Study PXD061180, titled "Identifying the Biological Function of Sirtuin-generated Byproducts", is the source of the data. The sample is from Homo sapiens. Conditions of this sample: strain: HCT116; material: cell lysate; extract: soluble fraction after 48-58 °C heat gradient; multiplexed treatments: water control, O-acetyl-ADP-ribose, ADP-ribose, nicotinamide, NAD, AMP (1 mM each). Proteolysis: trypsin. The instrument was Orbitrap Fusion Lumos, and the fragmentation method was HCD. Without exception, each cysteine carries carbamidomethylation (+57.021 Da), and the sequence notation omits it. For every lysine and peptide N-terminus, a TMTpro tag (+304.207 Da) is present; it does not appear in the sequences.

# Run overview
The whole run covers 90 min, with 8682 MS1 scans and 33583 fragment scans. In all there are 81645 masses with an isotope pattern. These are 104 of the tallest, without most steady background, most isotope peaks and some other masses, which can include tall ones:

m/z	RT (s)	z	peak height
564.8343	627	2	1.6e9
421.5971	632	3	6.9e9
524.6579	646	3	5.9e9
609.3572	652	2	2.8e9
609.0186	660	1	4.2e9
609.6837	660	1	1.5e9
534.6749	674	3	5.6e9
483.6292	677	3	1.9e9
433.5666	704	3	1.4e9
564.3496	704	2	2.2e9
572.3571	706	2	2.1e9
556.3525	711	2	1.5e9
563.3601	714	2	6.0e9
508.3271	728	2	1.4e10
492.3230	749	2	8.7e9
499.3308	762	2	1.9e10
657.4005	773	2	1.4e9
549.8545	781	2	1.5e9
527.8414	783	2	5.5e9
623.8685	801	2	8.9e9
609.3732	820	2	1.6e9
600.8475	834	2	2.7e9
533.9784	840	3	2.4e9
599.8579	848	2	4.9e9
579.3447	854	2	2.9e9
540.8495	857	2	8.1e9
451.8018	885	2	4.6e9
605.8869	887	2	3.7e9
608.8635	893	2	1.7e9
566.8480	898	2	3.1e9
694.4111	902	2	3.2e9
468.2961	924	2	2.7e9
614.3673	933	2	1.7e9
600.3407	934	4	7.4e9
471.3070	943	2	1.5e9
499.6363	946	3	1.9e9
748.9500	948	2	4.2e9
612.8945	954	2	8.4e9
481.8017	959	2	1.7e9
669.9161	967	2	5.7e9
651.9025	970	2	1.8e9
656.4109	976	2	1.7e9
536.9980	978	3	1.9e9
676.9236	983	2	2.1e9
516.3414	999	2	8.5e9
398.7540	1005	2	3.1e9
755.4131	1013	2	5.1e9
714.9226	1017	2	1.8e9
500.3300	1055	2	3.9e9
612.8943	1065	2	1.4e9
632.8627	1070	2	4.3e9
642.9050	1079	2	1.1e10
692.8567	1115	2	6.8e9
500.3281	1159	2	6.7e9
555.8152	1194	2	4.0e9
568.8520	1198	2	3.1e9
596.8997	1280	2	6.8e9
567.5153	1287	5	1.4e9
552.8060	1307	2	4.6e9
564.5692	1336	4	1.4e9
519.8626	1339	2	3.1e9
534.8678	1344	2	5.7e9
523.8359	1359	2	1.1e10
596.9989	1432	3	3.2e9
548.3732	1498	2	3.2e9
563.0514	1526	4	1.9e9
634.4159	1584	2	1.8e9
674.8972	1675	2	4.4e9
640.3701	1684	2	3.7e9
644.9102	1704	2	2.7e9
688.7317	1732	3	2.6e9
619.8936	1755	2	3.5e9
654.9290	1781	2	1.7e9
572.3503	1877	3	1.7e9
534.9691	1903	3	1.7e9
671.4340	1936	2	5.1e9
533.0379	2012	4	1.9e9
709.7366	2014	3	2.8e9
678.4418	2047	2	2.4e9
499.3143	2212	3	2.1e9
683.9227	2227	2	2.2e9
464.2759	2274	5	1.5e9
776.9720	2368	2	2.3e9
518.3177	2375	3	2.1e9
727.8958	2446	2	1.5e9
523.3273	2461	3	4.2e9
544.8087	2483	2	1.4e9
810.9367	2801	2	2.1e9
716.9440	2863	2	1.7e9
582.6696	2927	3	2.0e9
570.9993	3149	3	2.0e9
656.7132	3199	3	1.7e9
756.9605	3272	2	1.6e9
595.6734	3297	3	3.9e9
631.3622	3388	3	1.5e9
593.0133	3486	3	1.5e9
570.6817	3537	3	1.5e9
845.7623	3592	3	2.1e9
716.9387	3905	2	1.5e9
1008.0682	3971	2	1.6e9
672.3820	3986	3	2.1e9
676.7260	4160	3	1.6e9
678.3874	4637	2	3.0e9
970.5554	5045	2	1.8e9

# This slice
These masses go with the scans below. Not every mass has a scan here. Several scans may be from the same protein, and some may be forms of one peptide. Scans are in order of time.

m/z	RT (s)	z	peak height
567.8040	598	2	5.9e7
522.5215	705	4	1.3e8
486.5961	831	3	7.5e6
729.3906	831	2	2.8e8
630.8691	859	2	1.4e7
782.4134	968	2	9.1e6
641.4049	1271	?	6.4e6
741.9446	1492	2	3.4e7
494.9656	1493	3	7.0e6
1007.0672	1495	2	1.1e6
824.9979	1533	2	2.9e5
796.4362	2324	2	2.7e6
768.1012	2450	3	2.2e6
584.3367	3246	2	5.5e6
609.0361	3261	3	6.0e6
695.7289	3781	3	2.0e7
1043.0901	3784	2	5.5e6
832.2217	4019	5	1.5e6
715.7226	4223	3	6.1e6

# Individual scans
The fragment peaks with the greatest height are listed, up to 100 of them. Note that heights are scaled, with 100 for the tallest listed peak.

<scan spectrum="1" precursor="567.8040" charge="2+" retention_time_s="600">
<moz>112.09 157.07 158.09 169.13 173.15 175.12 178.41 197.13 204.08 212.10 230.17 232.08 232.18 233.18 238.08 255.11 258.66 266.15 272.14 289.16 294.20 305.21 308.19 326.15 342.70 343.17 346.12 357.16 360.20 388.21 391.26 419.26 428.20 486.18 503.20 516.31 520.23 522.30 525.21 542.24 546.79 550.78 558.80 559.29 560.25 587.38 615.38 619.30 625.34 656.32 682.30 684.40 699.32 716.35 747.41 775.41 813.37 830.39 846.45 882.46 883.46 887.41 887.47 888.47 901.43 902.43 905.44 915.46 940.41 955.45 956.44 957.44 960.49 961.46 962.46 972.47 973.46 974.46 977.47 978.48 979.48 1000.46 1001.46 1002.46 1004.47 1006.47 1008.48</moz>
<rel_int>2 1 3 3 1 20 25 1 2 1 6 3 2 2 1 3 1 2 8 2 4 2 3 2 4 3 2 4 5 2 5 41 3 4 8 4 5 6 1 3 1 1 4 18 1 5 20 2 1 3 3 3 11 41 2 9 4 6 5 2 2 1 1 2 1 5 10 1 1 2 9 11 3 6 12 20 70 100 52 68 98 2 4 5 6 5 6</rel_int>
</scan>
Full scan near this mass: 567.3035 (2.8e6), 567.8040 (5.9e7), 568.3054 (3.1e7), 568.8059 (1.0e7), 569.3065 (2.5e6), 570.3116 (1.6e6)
Top hit: NPVCANR, probability 99%
From: DNA replication licensing factor MCM6 (MCM6, Q14566)
Marked peaks: R-NH3 immonium at 112.09; y1-NH3 at 158.09; y1 at 175.12; y2-NH3 at 272.14; y2 at 289.16; cleaved tag at 305.21; y3-NH3 at 343.17; internal-CAN at 346.12; internal-PVC at 357.16; y3 at 360.20; a1 at 391.26; b1 at 419.26; internal-PVCA at 428.20; y4-NH3 at 503.20; b2 at 516.31; y4 at 520.23; internal-PVCAN at 542.24; p-H2O²⁺ at 558.80; p-NH3²⁺ at 559.29; a3 at 587.38; b3 at 615.38; y5 at 619.30; y6-NH3 at 699.32; y6 at 716.35; a4 at 747.41; b4 at 775.41; b5 at 846.45; b6 at 960.49

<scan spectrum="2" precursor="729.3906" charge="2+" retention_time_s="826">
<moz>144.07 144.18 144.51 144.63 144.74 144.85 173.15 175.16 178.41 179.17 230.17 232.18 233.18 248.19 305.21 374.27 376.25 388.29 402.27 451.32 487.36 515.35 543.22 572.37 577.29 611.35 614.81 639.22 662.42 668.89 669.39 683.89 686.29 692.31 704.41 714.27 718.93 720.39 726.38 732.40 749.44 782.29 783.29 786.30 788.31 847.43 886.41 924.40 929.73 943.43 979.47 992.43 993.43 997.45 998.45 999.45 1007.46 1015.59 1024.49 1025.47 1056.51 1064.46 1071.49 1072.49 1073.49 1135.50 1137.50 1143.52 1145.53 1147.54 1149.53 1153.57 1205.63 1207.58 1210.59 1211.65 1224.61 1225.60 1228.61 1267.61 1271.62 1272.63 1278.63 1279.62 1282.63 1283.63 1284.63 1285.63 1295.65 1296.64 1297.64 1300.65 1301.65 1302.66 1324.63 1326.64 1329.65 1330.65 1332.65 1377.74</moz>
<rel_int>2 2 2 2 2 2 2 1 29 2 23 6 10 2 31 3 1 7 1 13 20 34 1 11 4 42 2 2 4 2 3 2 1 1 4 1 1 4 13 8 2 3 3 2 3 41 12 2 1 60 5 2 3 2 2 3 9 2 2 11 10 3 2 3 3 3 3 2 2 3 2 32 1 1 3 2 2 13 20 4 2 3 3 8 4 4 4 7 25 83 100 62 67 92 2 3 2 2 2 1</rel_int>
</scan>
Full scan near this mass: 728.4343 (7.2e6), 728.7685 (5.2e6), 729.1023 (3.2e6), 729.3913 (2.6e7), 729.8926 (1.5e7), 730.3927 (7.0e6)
Top hit: PIGCDCK, probability 99%
From: Four and a half LIM domains protein 2 (FHL2, Q14192)
Marked peaks: cleaved tag at 305.21; a1 at 374.27; b1 at 402.27; y1 at 451.32; a2 at 487.36; b2 at 515.35; b3 at 572.37; y2 at 611.35; a4 at 704.41; p-H2O²⁺ at 720.39; y3 at 726.38; b4 at 732.40; b5 at 847.43; y4 at 886.41; y5 at 943.43; a6 at 979.47; b6 at 1007.46; y6 at 1056.51

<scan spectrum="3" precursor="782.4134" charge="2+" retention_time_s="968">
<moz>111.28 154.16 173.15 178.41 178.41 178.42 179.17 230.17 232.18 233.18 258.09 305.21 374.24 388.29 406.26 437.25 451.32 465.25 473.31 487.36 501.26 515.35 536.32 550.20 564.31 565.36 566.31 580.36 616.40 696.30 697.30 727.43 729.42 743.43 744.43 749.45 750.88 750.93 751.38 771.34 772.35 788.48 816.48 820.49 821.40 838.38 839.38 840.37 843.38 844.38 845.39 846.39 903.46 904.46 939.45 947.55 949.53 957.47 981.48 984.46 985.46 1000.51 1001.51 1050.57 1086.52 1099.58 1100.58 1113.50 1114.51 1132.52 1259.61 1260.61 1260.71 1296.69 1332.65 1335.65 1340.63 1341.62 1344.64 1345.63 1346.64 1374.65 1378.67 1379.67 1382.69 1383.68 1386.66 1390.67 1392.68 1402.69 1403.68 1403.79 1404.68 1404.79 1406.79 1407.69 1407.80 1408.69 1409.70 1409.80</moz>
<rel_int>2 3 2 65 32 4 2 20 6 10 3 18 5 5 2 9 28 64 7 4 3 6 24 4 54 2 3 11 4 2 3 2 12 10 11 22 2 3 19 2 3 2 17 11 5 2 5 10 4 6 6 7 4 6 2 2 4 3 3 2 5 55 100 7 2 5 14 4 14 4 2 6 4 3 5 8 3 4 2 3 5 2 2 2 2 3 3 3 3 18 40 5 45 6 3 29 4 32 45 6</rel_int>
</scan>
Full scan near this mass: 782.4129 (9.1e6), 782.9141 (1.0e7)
Top hit: CVPCYEK, probability 99%
From: Four and a half LIM domains protein 2 (FHL2, Q14192)
Marked peaks: cleaved tag at 305.21; a1 at 437.25; y1 at 451.32; b1 at 465.25; a2 at 536.32; internal-PCYE at 550.20; b2 at 564.31; y2 at 580.36; y3 at 743.43; b4 at 821.40; y4 at 903.46; b5 at 984.46; y5 at 1000.51; y6 at 1099.58; b6 at 1113.50

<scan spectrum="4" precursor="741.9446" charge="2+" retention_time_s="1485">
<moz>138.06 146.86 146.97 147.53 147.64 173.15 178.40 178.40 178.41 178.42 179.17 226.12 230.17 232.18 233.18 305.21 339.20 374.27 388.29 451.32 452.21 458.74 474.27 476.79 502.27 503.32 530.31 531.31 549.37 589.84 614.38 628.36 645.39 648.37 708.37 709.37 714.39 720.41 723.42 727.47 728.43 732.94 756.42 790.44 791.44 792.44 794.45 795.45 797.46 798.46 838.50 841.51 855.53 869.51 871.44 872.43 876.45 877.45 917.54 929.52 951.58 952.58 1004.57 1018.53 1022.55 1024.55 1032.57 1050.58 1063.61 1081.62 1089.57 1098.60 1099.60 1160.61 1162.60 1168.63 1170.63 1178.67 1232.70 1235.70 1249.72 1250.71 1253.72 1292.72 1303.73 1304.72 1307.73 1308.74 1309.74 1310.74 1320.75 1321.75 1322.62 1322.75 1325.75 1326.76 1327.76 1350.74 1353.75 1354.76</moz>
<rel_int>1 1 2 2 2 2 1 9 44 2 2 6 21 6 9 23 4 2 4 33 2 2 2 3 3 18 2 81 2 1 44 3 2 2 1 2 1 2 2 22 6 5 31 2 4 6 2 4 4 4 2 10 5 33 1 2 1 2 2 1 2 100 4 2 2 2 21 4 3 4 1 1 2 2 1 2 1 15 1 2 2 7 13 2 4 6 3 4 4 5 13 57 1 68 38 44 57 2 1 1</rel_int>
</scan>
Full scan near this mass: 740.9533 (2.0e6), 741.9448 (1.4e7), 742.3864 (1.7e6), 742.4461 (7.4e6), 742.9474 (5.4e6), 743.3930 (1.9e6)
Top hit: PEPQIYK, probability 99%
From: Bifunctional epoxide hydrolase 2 (EPHX2, P34913)
Marked peaks: internal-PQ at 226.12; cleaved tag at 305.21; internal-PQI at 339.20; a1 at 374.27; y1 at 451.32; y5²⁺ at 476.79; internal-PQIY at 502.27; a2 at 503.32; b2 at 531.31; y2 at 614.38; b3 at 628.36; y3 at 727.47; a4 at 728.43; p-H2O²⁺ at 732.94; b4 at 756.42; y4-NH3 at 838.50; a5 at 841.51; y4 at 855.53; b5 at 869.51; y5 at 952.58; a6 at 1004.57; b6 at 1032.57; y6-H2O at 1063.61; y6 at 1081.62

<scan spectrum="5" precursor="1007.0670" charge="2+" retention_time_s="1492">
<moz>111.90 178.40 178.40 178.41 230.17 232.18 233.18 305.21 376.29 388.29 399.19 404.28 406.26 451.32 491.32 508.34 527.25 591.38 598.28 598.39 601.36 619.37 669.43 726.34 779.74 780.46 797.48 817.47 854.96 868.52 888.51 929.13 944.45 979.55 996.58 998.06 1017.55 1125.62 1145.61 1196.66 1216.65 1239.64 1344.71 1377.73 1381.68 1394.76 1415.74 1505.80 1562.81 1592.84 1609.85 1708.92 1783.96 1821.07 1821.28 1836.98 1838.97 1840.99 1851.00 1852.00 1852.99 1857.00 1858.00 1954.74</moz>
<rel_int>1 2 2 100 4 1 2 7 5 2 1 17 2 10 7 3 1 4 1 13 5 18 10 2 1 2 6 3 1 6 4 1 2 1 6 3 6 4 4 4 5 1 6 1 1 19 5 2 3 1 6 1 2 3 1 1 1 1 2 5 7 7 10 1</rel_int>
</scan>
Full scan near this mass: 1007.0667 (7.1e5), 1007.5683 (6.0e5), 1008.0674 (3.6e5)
Top hit: VSQPTAEQAQAFK, probability 99%
From: Serine/threonine-protein kinase A-Raf (ARAF, P10398)
Marked peaks: cleaved tag at 305.21; a1 at 376.29; internal-PTAE at 399.19; b1 at 404.28; y1 at 451.32; b2 at 491.32; internal-PTAEQ at 527.25; a3 at 591.38; internal-PTAEQA at 598.28; y2 at 598.39; b3-H2O at 601.36; b3 at 619.37; y3 at 669.43; y4-NH3 at 780.46; y4 at 797.48; b5 at 817.47; y5 at 868.52; b6 at 888.51; y6-NH3 at 979.55; y6 at 996.58; p-H2O²⁺ at 998.06; b7 at 1017.55; y7 at 1125.62; b8 at 1145.61; y8 at 1196.66; b9 at 1216.65; b10 at 1344.71; y10-NH3 at 1377.73; y10 at 1394.76; b11 at 1415.74; y11-NH3 at 1505.80; b12 at 1562.81; y12-NH3 at 1592.84; y12 at 1609.85

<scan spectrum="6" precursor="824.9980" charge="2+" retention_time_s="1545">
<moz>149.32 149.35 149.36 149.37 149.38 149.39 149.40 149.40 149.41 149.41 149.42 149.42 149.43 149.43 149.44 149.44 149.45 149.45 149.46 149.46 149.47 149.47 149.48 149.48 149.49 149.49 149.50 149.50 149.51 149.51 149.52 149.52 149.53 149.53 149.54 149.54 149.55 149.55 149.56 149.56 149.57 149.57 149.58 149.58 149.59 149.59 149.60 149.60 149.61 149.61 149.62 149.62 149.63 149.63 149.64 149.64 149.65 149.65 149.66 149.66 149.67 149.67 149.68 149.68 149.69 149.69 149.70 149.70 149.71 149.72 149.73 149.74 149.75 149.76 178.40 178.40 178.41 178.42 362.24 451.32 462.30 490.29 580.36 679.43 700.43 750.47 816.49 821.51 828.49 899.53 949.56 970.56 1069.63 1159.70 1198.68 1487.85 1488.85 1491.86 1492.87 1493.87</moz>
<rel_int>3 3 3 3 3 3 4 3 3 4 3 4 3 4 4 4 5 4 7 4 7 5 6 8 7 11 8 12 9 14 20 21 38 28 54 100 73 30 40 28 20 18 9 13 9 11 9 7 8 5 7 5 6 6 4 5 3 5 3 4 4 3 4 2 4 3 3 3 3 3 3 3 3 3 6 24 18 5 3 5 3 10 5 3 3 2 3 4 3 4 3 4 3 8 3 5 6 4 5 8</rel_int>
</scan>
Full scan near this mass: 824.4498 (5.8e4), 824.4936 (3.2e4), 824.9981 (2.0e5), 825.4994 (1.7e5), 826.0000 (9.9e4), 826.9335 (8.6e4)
Top hit: GQPLQAAVEK, probability 90%
From: Glutamate-rich protein 5 (ERICH5, Q6P6B1)
Marked peaks: b1 at 362.24; y1 at 451.32; a2 at 462.30; b2 at 490.29; y2 at 580.36; y3 at 679.43; b4 at 700.43; y4 at 750.47; p-NH3²⁺ at 816.49; y5 at 821.51; b5 at 828.49; b6 at 899.53; y6 at 949.56; b7 at 970.56; b8 at 1069.63; y8 at 1159.70; b9 at 1198.68

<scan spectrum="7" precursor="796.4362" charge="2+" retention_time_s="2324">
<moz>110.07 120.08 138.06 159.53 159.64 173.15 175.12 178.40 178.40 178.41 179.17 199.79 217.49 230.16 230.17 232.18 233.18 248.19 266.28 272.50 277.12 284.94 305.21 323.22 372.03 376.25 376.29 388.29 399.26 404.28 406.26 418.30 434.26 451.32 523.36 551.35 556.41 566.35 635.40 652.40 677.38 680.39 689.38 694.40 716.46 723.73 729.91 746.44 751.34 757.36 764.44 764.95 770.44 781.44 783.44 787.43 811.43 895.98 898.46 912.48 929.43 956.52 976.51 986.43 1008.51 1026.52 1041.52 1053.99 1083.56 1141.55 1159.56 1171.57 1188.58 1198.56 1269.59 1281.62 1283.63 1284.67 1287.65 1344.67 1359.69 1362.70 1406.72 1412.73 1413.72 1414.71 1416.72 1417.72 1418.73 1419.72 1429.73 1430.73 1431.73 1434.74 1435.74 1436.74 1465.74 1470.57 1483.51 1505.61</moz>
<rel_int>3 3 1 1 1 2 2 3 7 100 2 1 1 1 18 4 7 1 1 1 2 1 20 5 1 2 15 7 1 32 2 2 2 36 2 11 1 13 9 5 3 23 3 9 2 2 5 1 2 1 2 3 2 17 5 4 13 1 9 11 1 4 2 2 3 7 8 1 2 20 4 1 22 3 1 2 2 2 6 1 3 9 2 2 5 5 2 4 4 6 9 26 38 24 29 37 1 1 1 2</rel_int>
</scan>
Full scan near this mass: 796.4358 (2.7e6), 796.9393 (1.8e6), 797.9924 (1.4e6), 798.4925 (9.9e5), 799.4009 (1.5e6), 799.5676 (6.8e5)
Top hit: VFEMSQDK, probability 99%
From: DNA replication licensing factor MCM6 (MCM6, Q14566)
Marked peaks: F immonium at 120.08; cleaved tag at 305.21; a1 at 376.29; b1 at 404.28; y1 at 451.32; a2 at 523.36; b2 at 551.35; y2 at 566.35; a3 at 652.40; y3-NH3 at 677.38; b3 at 680.39; y3 at 694.40; y4 at 781.44; a4 at 783.44; p-H2O²⁺ at 787.43; b4 at 811.43; b5 at 898.46; y5 at 912.48; b6-H2O at 1008.51; b6 at 1026.52; y6 at 1041.52; b7 at 1141.55; y7-NH3 at 1171.57; y7 at 1188.58

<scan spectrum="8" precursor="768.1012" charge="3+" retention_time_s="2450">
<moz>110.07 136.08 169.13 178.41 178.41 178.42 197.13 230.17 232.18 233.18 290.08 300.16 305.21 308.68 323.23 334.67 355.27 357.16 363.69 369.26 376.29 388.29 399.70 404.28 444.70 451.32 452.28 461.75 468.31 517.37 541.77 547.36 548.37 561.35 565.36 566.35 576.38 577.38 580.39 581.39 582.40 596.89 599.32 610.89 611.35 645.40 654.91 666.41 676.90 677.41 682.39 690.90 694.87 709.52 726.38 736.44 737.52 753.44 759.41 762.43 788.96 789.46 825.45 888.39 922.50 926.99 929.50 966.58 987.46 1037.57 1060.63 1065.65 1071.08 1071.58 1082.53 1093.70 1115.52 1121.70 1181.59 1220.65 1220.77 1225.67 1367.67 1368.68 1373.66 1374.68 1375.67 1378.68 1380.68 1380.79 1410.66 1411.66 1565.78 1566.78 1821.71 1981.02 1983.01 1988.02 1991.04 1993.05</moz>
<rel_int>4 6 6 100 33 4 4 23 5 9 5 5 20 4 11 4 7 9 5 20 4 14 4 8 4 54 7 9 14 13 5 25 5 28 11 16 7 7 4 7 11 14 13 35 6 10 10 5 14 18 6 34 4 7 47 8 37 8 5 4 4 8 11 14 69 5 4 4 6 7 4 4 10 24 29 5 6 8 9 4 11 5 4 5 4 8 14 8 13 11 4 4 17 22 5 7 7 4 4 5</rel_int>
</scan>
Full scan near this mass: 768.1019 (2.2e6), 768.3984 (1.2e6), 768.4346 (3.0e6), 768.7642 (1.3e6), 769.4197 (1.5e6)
Top hit: KPTWVCPVCDK, probability 99%
From: E3 SUMO-protein ligase PIAS1 (PIAS1, O75925)
Marked peaks: internal-PV-CO at 169.13; internal-PV at 197.13; cleaved tag at 305.21; internal-VCP at 357.16; y3²⁺ at 363.69; b1²⁺ at 369.26; y1 at 451.32; y5²⁺ at 461.75; b3²⁺ at 468.31; y6²⁺ at 541.77; b4²⁺ at 561.35; y2 at 566.35; b5²⁺ at 610.89; b6-NH3²⁺ at 682.39; b6²⁺ at 690.90; a1 at 709.52; y3 at 726.38; b1 at 737.52; p-NH3³⁺ at 762.43; b8²⁺ at 788.96; b8²⁺ iso1 at 789.46; y4 at 825.45; y5 at 922.50; y6 at 1082.53; a4 at 1093.70; b4 at 1121.70; y7 at 1181.59; b5 at 1220.77; y8 at 1367.67; y8 iso1 at 1368.68; b6 at 1380.79; y10 at 1565.78; y10 iso1 at 1566.78
Probable second peptide in the scan: FM[Oxidation]CEVQVEGYNYTGM[Oxidation]GNSTNK/4 at m/z 768.11, with y2 at 565.36; b2 at 599.32; y3 at 666.41; y4 at 753.44; b4 at 888.39; b5 at 987.46; b6 at 1115.52

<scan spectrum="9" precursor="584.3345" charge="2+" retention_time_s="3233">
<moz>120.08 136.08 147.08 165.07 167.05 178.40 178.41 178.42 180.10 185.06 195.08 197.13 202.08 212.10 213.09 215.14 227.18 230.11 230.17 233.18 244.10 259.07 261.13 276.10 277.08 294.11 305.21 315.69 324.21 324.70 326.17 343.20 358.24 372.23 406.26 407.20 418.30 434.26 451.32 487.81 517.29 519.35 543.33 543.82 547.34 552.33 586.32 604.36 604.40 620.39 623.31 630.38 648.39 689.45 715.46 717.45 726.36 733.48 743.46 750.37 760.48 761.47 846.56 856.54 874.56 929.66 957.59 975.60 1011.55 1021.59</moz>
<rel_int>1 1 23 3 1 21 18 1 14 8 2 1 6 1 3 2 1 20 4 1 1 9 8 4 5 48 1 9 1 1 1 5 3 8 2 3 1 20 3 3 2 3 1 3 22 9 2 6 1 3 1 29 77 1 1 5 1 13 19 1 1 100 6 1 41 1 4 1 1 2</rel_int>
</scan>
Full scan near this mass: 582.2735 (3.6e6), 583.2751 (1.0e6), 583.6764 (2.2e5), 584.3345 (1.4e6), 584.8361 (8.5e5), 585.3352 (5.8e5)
Top hit: EITLLM[Oxidation]Q, probability 99%
From: Alpha-taxilin (TXLNA, P40222)
Marked peaks: y1 at 147.08; internal-IT-H2O at 197.13; internal-IT at 215.14; internal-LL at 227.18; y2-CH4SO at 230.11; internal-LM[Oxidation] at 261.13; y2-H2O at 276.10; y2-NH3 at 277.08; y2 at 294.11; cleaved tag at 305.21; y3-CH4SO at 343.20; a1 at 406.26; y3 at 407.20; b1 at 434.26; a2 at 519.35; b2 at 547.34; p-CH4SO²⁺ at 552.33; a3 at 620.39; b3-H2O at 630.38; b3 at 648.39; a4 at 733.48; b4-H2O at 743.46; b4 at 761.47; a5 at 846.56; b5-H2O at 856.54; b5 at 874.56; b6-CH4SO at 957.59; b6 at 1021.59

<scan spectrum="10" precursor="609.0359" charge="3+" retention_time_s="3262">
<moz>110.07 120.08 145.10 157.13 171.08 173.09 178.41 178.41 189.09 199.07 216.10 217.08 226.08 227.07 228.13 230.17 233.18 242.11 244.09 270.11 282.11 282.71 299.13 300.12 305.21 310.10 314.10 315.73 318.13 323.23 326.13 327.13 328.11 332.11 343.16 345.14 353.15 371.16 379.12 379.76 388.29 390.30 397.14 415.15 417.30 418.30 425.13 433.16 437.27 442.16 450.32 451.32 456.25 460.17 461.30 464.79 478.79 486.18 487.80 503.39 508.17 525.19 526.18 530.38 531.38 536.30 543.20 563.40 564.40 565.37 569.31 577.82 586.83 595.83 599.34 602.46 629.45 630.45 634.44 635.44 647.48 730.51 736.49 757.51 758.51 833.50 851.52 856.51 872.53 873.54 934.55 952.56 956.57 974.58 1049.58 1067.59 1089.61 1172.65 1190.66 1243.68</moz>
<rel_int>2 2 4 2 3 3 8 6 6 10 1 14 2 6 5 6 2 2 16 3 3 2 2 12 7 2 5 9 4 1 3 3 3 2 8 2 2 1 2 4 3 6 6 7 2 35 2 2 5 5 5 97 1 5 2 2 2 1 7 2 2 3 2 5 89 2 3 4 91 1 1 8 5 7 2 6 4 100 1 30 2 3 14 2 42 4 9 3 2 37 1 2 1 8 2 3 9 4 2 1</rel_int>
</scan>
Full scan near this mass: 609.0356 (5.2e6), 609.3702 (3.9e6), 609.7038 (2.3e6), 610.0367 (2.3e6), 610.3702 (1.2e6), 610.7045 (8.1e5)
Top hit: ILVQDTDTALK, probability 99%
From: Bifunctional epoxide hydrolase 2 (EPHX2, P34913)
Marked peaks: internal-TA-CO at 145.10; internal-TA at 173.09; internal-DT-CO at 189.09; internal-DT-H2O at 199.07; internal-QD-CO at 216.10; internal-DT at 217.08; internal-VQ at 228.13; internal-QD at 244.09; y2²⁺ at 282.71; internal-TDT-H2O at 300.12; cleaved tag at 305.21; internal-DTD-H2O at 314.10; internal-TDT at 318.13; internal-QDT-H2O at 327.13; internal-DTD at 332.11; internal-VQD at 343.16; internal-QDT at 345.14; a1 at 390.30; b1 at 418.30; internal-DTDT at 433.16; y1 at 451.32; internal-LVQD at 456.25; internal-QDTD at 460.17; a2 at 503.39; b2 at 531.38; y2 at 564.40; a3 at 602.46; b3 at 630.45; y3 at 635.44; a4 at 730.51; y4 at 736.49; b4 at 758.51; y5-H2O at 833.50; y5 at 851.52; b5-NH3 at 856.51; b5 at 873.54; y6-H2O at 934.55; y6 at 952.56; b6-H2O at 956.57; b6 at 974.58; y7-H2O at 1049.58; y7 at 1067.59; b7 at 1089.61; b8-H2O at 1172.65; b8 at 1190.66; b9-H2O at 1243.68

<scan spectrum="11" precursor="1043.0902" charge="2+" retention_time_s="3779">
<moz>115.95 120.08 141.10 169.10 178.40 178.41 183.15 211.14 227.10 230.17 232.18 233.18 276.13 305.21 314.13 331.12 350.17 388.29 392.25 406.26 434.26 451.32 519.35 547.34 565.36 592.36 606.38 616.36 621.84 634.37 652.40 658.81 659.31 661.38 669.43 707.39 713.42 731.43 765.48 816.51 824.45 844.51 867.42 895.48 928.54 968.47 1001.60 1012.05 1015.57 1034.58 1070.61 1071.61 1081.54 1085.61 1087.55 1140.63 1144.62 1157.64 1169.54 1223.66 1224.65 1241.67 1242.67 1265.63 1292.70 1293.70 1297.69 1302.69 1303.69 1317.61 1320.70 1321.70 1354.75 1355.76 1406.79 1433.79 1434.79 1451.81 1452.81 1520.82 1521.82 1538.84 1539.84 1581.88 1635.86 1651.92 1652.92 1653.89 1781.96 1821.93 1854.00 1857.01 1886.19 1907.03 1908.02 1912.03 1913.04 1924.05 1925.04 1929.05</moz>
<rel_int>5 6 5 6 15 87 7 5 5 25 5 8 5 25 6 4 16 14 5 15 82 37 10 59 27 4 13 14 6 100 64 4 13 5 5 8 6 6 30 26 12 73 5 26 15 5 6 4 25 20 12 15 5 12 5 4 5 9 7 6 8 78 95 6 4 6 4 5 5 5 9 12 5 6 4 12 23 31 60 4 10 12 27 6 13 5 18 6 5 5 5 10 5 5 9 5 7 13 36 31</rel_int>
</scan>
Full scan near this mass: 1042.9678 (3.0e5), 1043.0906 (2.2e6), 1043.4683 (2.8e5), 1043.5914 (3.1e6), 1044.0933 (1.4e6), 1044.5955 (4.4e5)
Top hit: ELSPLPESYLSNK, probability 99%
From: Acyl-coenzyme A diphosphatase FITM2 (FITM2, Q8N6M3)
Marked peaks: internal-PL-CO at 183.15; internal-PL at 211.14; internal-PE at 227.10; cleaved tag at 305.21; internal-PES at 314.13; a1 at 406.26; b1 at 434.26; y1 at 451.32; a2 at 519.35; b2 at 547.34; y2 at 565.36; a3 at 606.38; b3-H2O at 616.36; b3 at 634.37; y3 at 652.40; b4-H2O at 713.42; b4 at 731.43; y4 at 765.48; a5 at 816.51; b5 at 844.51; y5 at 928.54; y6 at 1015.57; p-NH3²⁺ at 1034.58; b7 at 1070.61; b7 iso1 at 1071.61; y7 at 1144.62; b8 at 1157.64; y8-H2O at 1223.66; y8-NH3 at 1224.65; y8 at 1241.67; y8 iso1 at 1242.67; b9-H2O at 1302.69; b9-H2O iso1 at 1303.69; b9 at 1320.70; b9 iso1 at 1321.70; y9 at 1354.75; y9 iso1 at 1355.76; b10 at 1433.79; y10-NH3 at 1434.79; y10 at 1451.81; b11 at 1520.82; y11-NH3 at 1521.82; y11 at 1538.84; y12 at 1651.92

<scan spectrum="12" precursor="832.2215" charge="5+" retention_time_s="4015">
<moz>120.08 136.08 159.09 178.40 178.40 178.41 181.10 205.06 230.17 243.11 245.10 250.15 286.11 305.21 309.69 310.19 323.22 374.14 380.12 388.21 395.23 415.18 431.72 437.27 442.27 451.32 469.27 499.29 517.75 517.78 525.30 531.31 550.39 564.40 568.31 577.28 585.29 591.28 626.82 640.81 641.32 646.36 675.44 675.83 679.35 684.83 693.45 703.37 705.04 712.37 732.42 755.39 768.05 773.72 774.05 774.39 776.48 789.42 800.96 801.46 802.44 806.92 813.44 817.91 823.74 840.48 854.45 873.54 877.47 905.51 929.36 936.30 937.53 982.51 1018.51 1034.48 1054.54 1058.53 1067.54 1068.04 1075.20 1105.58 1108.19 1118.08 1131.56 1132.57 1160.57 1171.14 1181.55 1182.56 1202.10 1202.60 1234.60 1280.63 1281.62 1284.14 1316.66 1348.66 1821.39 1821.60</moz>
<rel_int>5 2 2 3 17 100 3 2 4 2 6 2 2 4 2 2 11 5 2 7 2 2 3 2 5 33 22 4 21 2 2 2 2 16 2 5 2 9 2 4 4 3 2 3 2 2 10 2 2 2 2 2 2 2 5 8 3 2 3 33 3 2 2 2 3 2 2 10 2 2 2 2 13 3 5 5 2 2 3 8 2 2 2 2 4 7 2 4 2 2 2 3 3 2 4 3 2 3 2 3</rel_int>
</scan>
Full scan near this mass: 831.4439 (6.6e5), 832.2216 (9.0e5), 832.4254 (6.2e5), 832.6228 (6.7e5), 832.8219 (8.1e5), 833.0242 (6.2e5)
Top hit: no peptide assigned

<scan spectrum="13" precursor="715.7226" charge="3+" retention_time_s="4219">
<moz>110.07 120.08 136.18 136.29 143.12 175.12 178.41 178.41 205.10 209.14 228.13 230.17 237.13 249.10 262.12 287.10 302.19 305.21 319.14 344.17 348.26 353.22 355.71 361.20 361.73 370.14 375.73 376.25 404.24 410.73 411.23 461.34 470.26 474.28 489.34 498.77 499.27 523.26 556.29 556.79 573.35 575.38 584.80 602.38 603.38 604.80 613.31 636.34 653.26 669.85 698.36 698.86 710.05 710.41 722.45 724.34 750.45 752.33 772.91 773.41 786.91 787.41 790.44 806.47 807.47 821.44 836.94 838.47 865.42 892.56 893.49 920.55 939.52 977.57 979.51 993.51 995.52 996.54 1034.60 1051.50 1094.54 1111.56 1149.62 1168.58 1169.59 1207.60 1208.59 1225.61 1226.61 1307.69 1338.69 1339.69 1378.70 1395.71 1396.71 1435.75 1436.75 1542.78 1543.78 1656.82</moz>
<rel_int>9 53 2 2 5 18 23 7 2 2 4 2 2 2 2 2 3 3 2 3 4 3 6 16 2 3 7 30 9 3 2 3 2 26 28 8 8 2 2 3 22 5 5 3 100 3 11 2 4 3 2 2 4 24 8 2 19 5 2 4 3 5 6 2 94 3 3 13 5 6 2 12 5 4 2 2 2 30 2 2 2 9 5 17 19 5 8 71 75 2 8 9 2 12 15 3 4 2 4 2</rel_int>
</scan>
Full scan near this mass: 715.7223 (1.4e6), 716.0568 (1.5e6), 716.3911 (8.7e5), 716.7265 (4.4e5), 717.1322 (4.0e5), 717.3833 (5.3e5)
Top hit: ALNFGIGGDGTQHVLWR, probability 99%
From: Platelet-activating factor acetylhydrolase IB subunit alpha1 (PAFAH1B3, Q15102)
Marked peaks: H immonium at 110.07; F immonium at 120.08; y1 at 175.12; internal-FG at 205.10; internal-HV-CO at 209.14; internal-LN at 228.13; internal-HV at 237.13; internal-NF at 262.12; internal-GGDG at 287.10; cleaved tag at 305.21; internal-NFG at 319.14; y2-NH3 at 344.17; a1 at 348.26; y5²⁺ at 355.71; y2 at 361.20; b1 at 376.25; y6-NH3²⁺ at 411.23; a2 at 461.34; y7²⁺ at 470.26; y3 at 474.28; b2 at 489.34; y8²⁺ at 498.77; y8²⁺ iso1 at 499.27; y9²⁺ at 556.29; y9²⁺ iso1 at 556.79; y4 at 573.35; a3 at 575.38; y10²⁺ at 584.80; b3 at 603.38; y11²⁺ at 613.31; y12²⁺ at 669.85; y13²⁺ at 698.36; y13²⁺ iso1 at 698.86; p-NH3³⁺ at 710.05; y5 at 710.41; a4 at 722.45; b4 at 750.45; b13²⁺ at 786.91; b13²⁺ iso1 at 787.41; b5-NH3 at 790.44; b5 at 807.47; y6-NH3 at 821.44; y6 at 838.47; a6 at 892.56; b6 at 920.55; y7 at 939.52; b7 at 977.57; y8-NH3 at 979.51; y8 at 996.54; b8 at 1034.60; y9-NH3 at 1094.54; y9 at 1111.56; b9 at 1149.62; y10 at 1168.58; y10 iso1 at 1169.59; y11-H2O at 1207.60; y11-NH3 at 1208.59; y11 at 1225.61; y11 iso1 at 1226.61; b11 at 1307.69; y12 at 1338.69; y12 iso1 at 1339.69; y13-NH3 at 1378.70; y13 at 1395.71; y13 iso1 at 1396.71; b12 at 1435.75; b12 iso1 at 1436.75; y14 at 1542.78; y15 at 1656.82

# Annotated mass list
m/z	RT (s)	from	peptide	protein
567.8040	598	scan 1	NPVCANR	MCM6
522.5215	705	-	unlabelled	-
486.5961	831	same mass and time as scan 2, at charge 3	PIGCDCK	FHL2
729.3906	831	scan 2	PIGCDCK	FHL2
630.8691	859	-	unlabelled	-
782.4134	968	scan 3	CVPCYEK	FHL2
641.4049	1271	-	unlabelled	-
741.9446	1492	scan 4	PEPQIYK	EPHX2
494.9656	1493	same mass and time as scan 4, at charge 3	PEPQIYK	EPHX2
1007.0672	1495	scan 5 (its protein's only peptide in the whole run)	VSQPTAEQAQAFK	ARAF (rests on one peptide)
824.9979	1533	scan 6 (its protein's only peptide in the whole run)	GQPLQAAVEK	ERICH5 (rests on one peptide)
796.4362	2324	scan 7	VFEMSQDK	MCM6
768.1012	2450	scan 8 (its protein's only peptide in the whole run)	KPTWVCPVCDK	PIAS1 (rests on one peptide)
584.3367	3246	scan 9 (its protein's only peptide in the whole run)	EITLLM[Oxidation]Q	TXLNA (rests on one peptide)
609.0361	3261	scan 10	ILVQDTDTALK	EPHX2
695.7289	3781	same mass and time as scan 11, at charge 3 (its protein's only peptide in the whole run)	ELSPLPESYLSNK	FITM2 (rests on one peptide)
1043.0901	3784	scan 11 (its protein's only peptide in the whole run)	ELSPLPESYLSNK	FITM2 (rests on one peptide)
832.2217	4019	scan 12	unlabelled	-
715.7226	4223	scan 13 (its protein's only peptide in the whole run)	ALNFGIGGDGTQHVLWR	PAFAH1B3 (rests on one peptide)

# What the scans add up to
- Scans 1 and 7: 2 peptides of DNA replication licensing factor MCM6 (MCM6, Q14566). These scans cover residues 182-188 and 337-344 of its 821 residues.
- Scans 2 and 3: 2 peptides of Four and a half LIM domains protein 2 (FHL2, Q14192). These scans cover residues 46-52 and 150-156 of its 279 residues.
- Scans 4 and 10: 2 peptides of Bifunctional epoxide hydrolase 2 (EPHX2, P34913). These scans cover residues 161-167 and 201-211 of its 555 residues.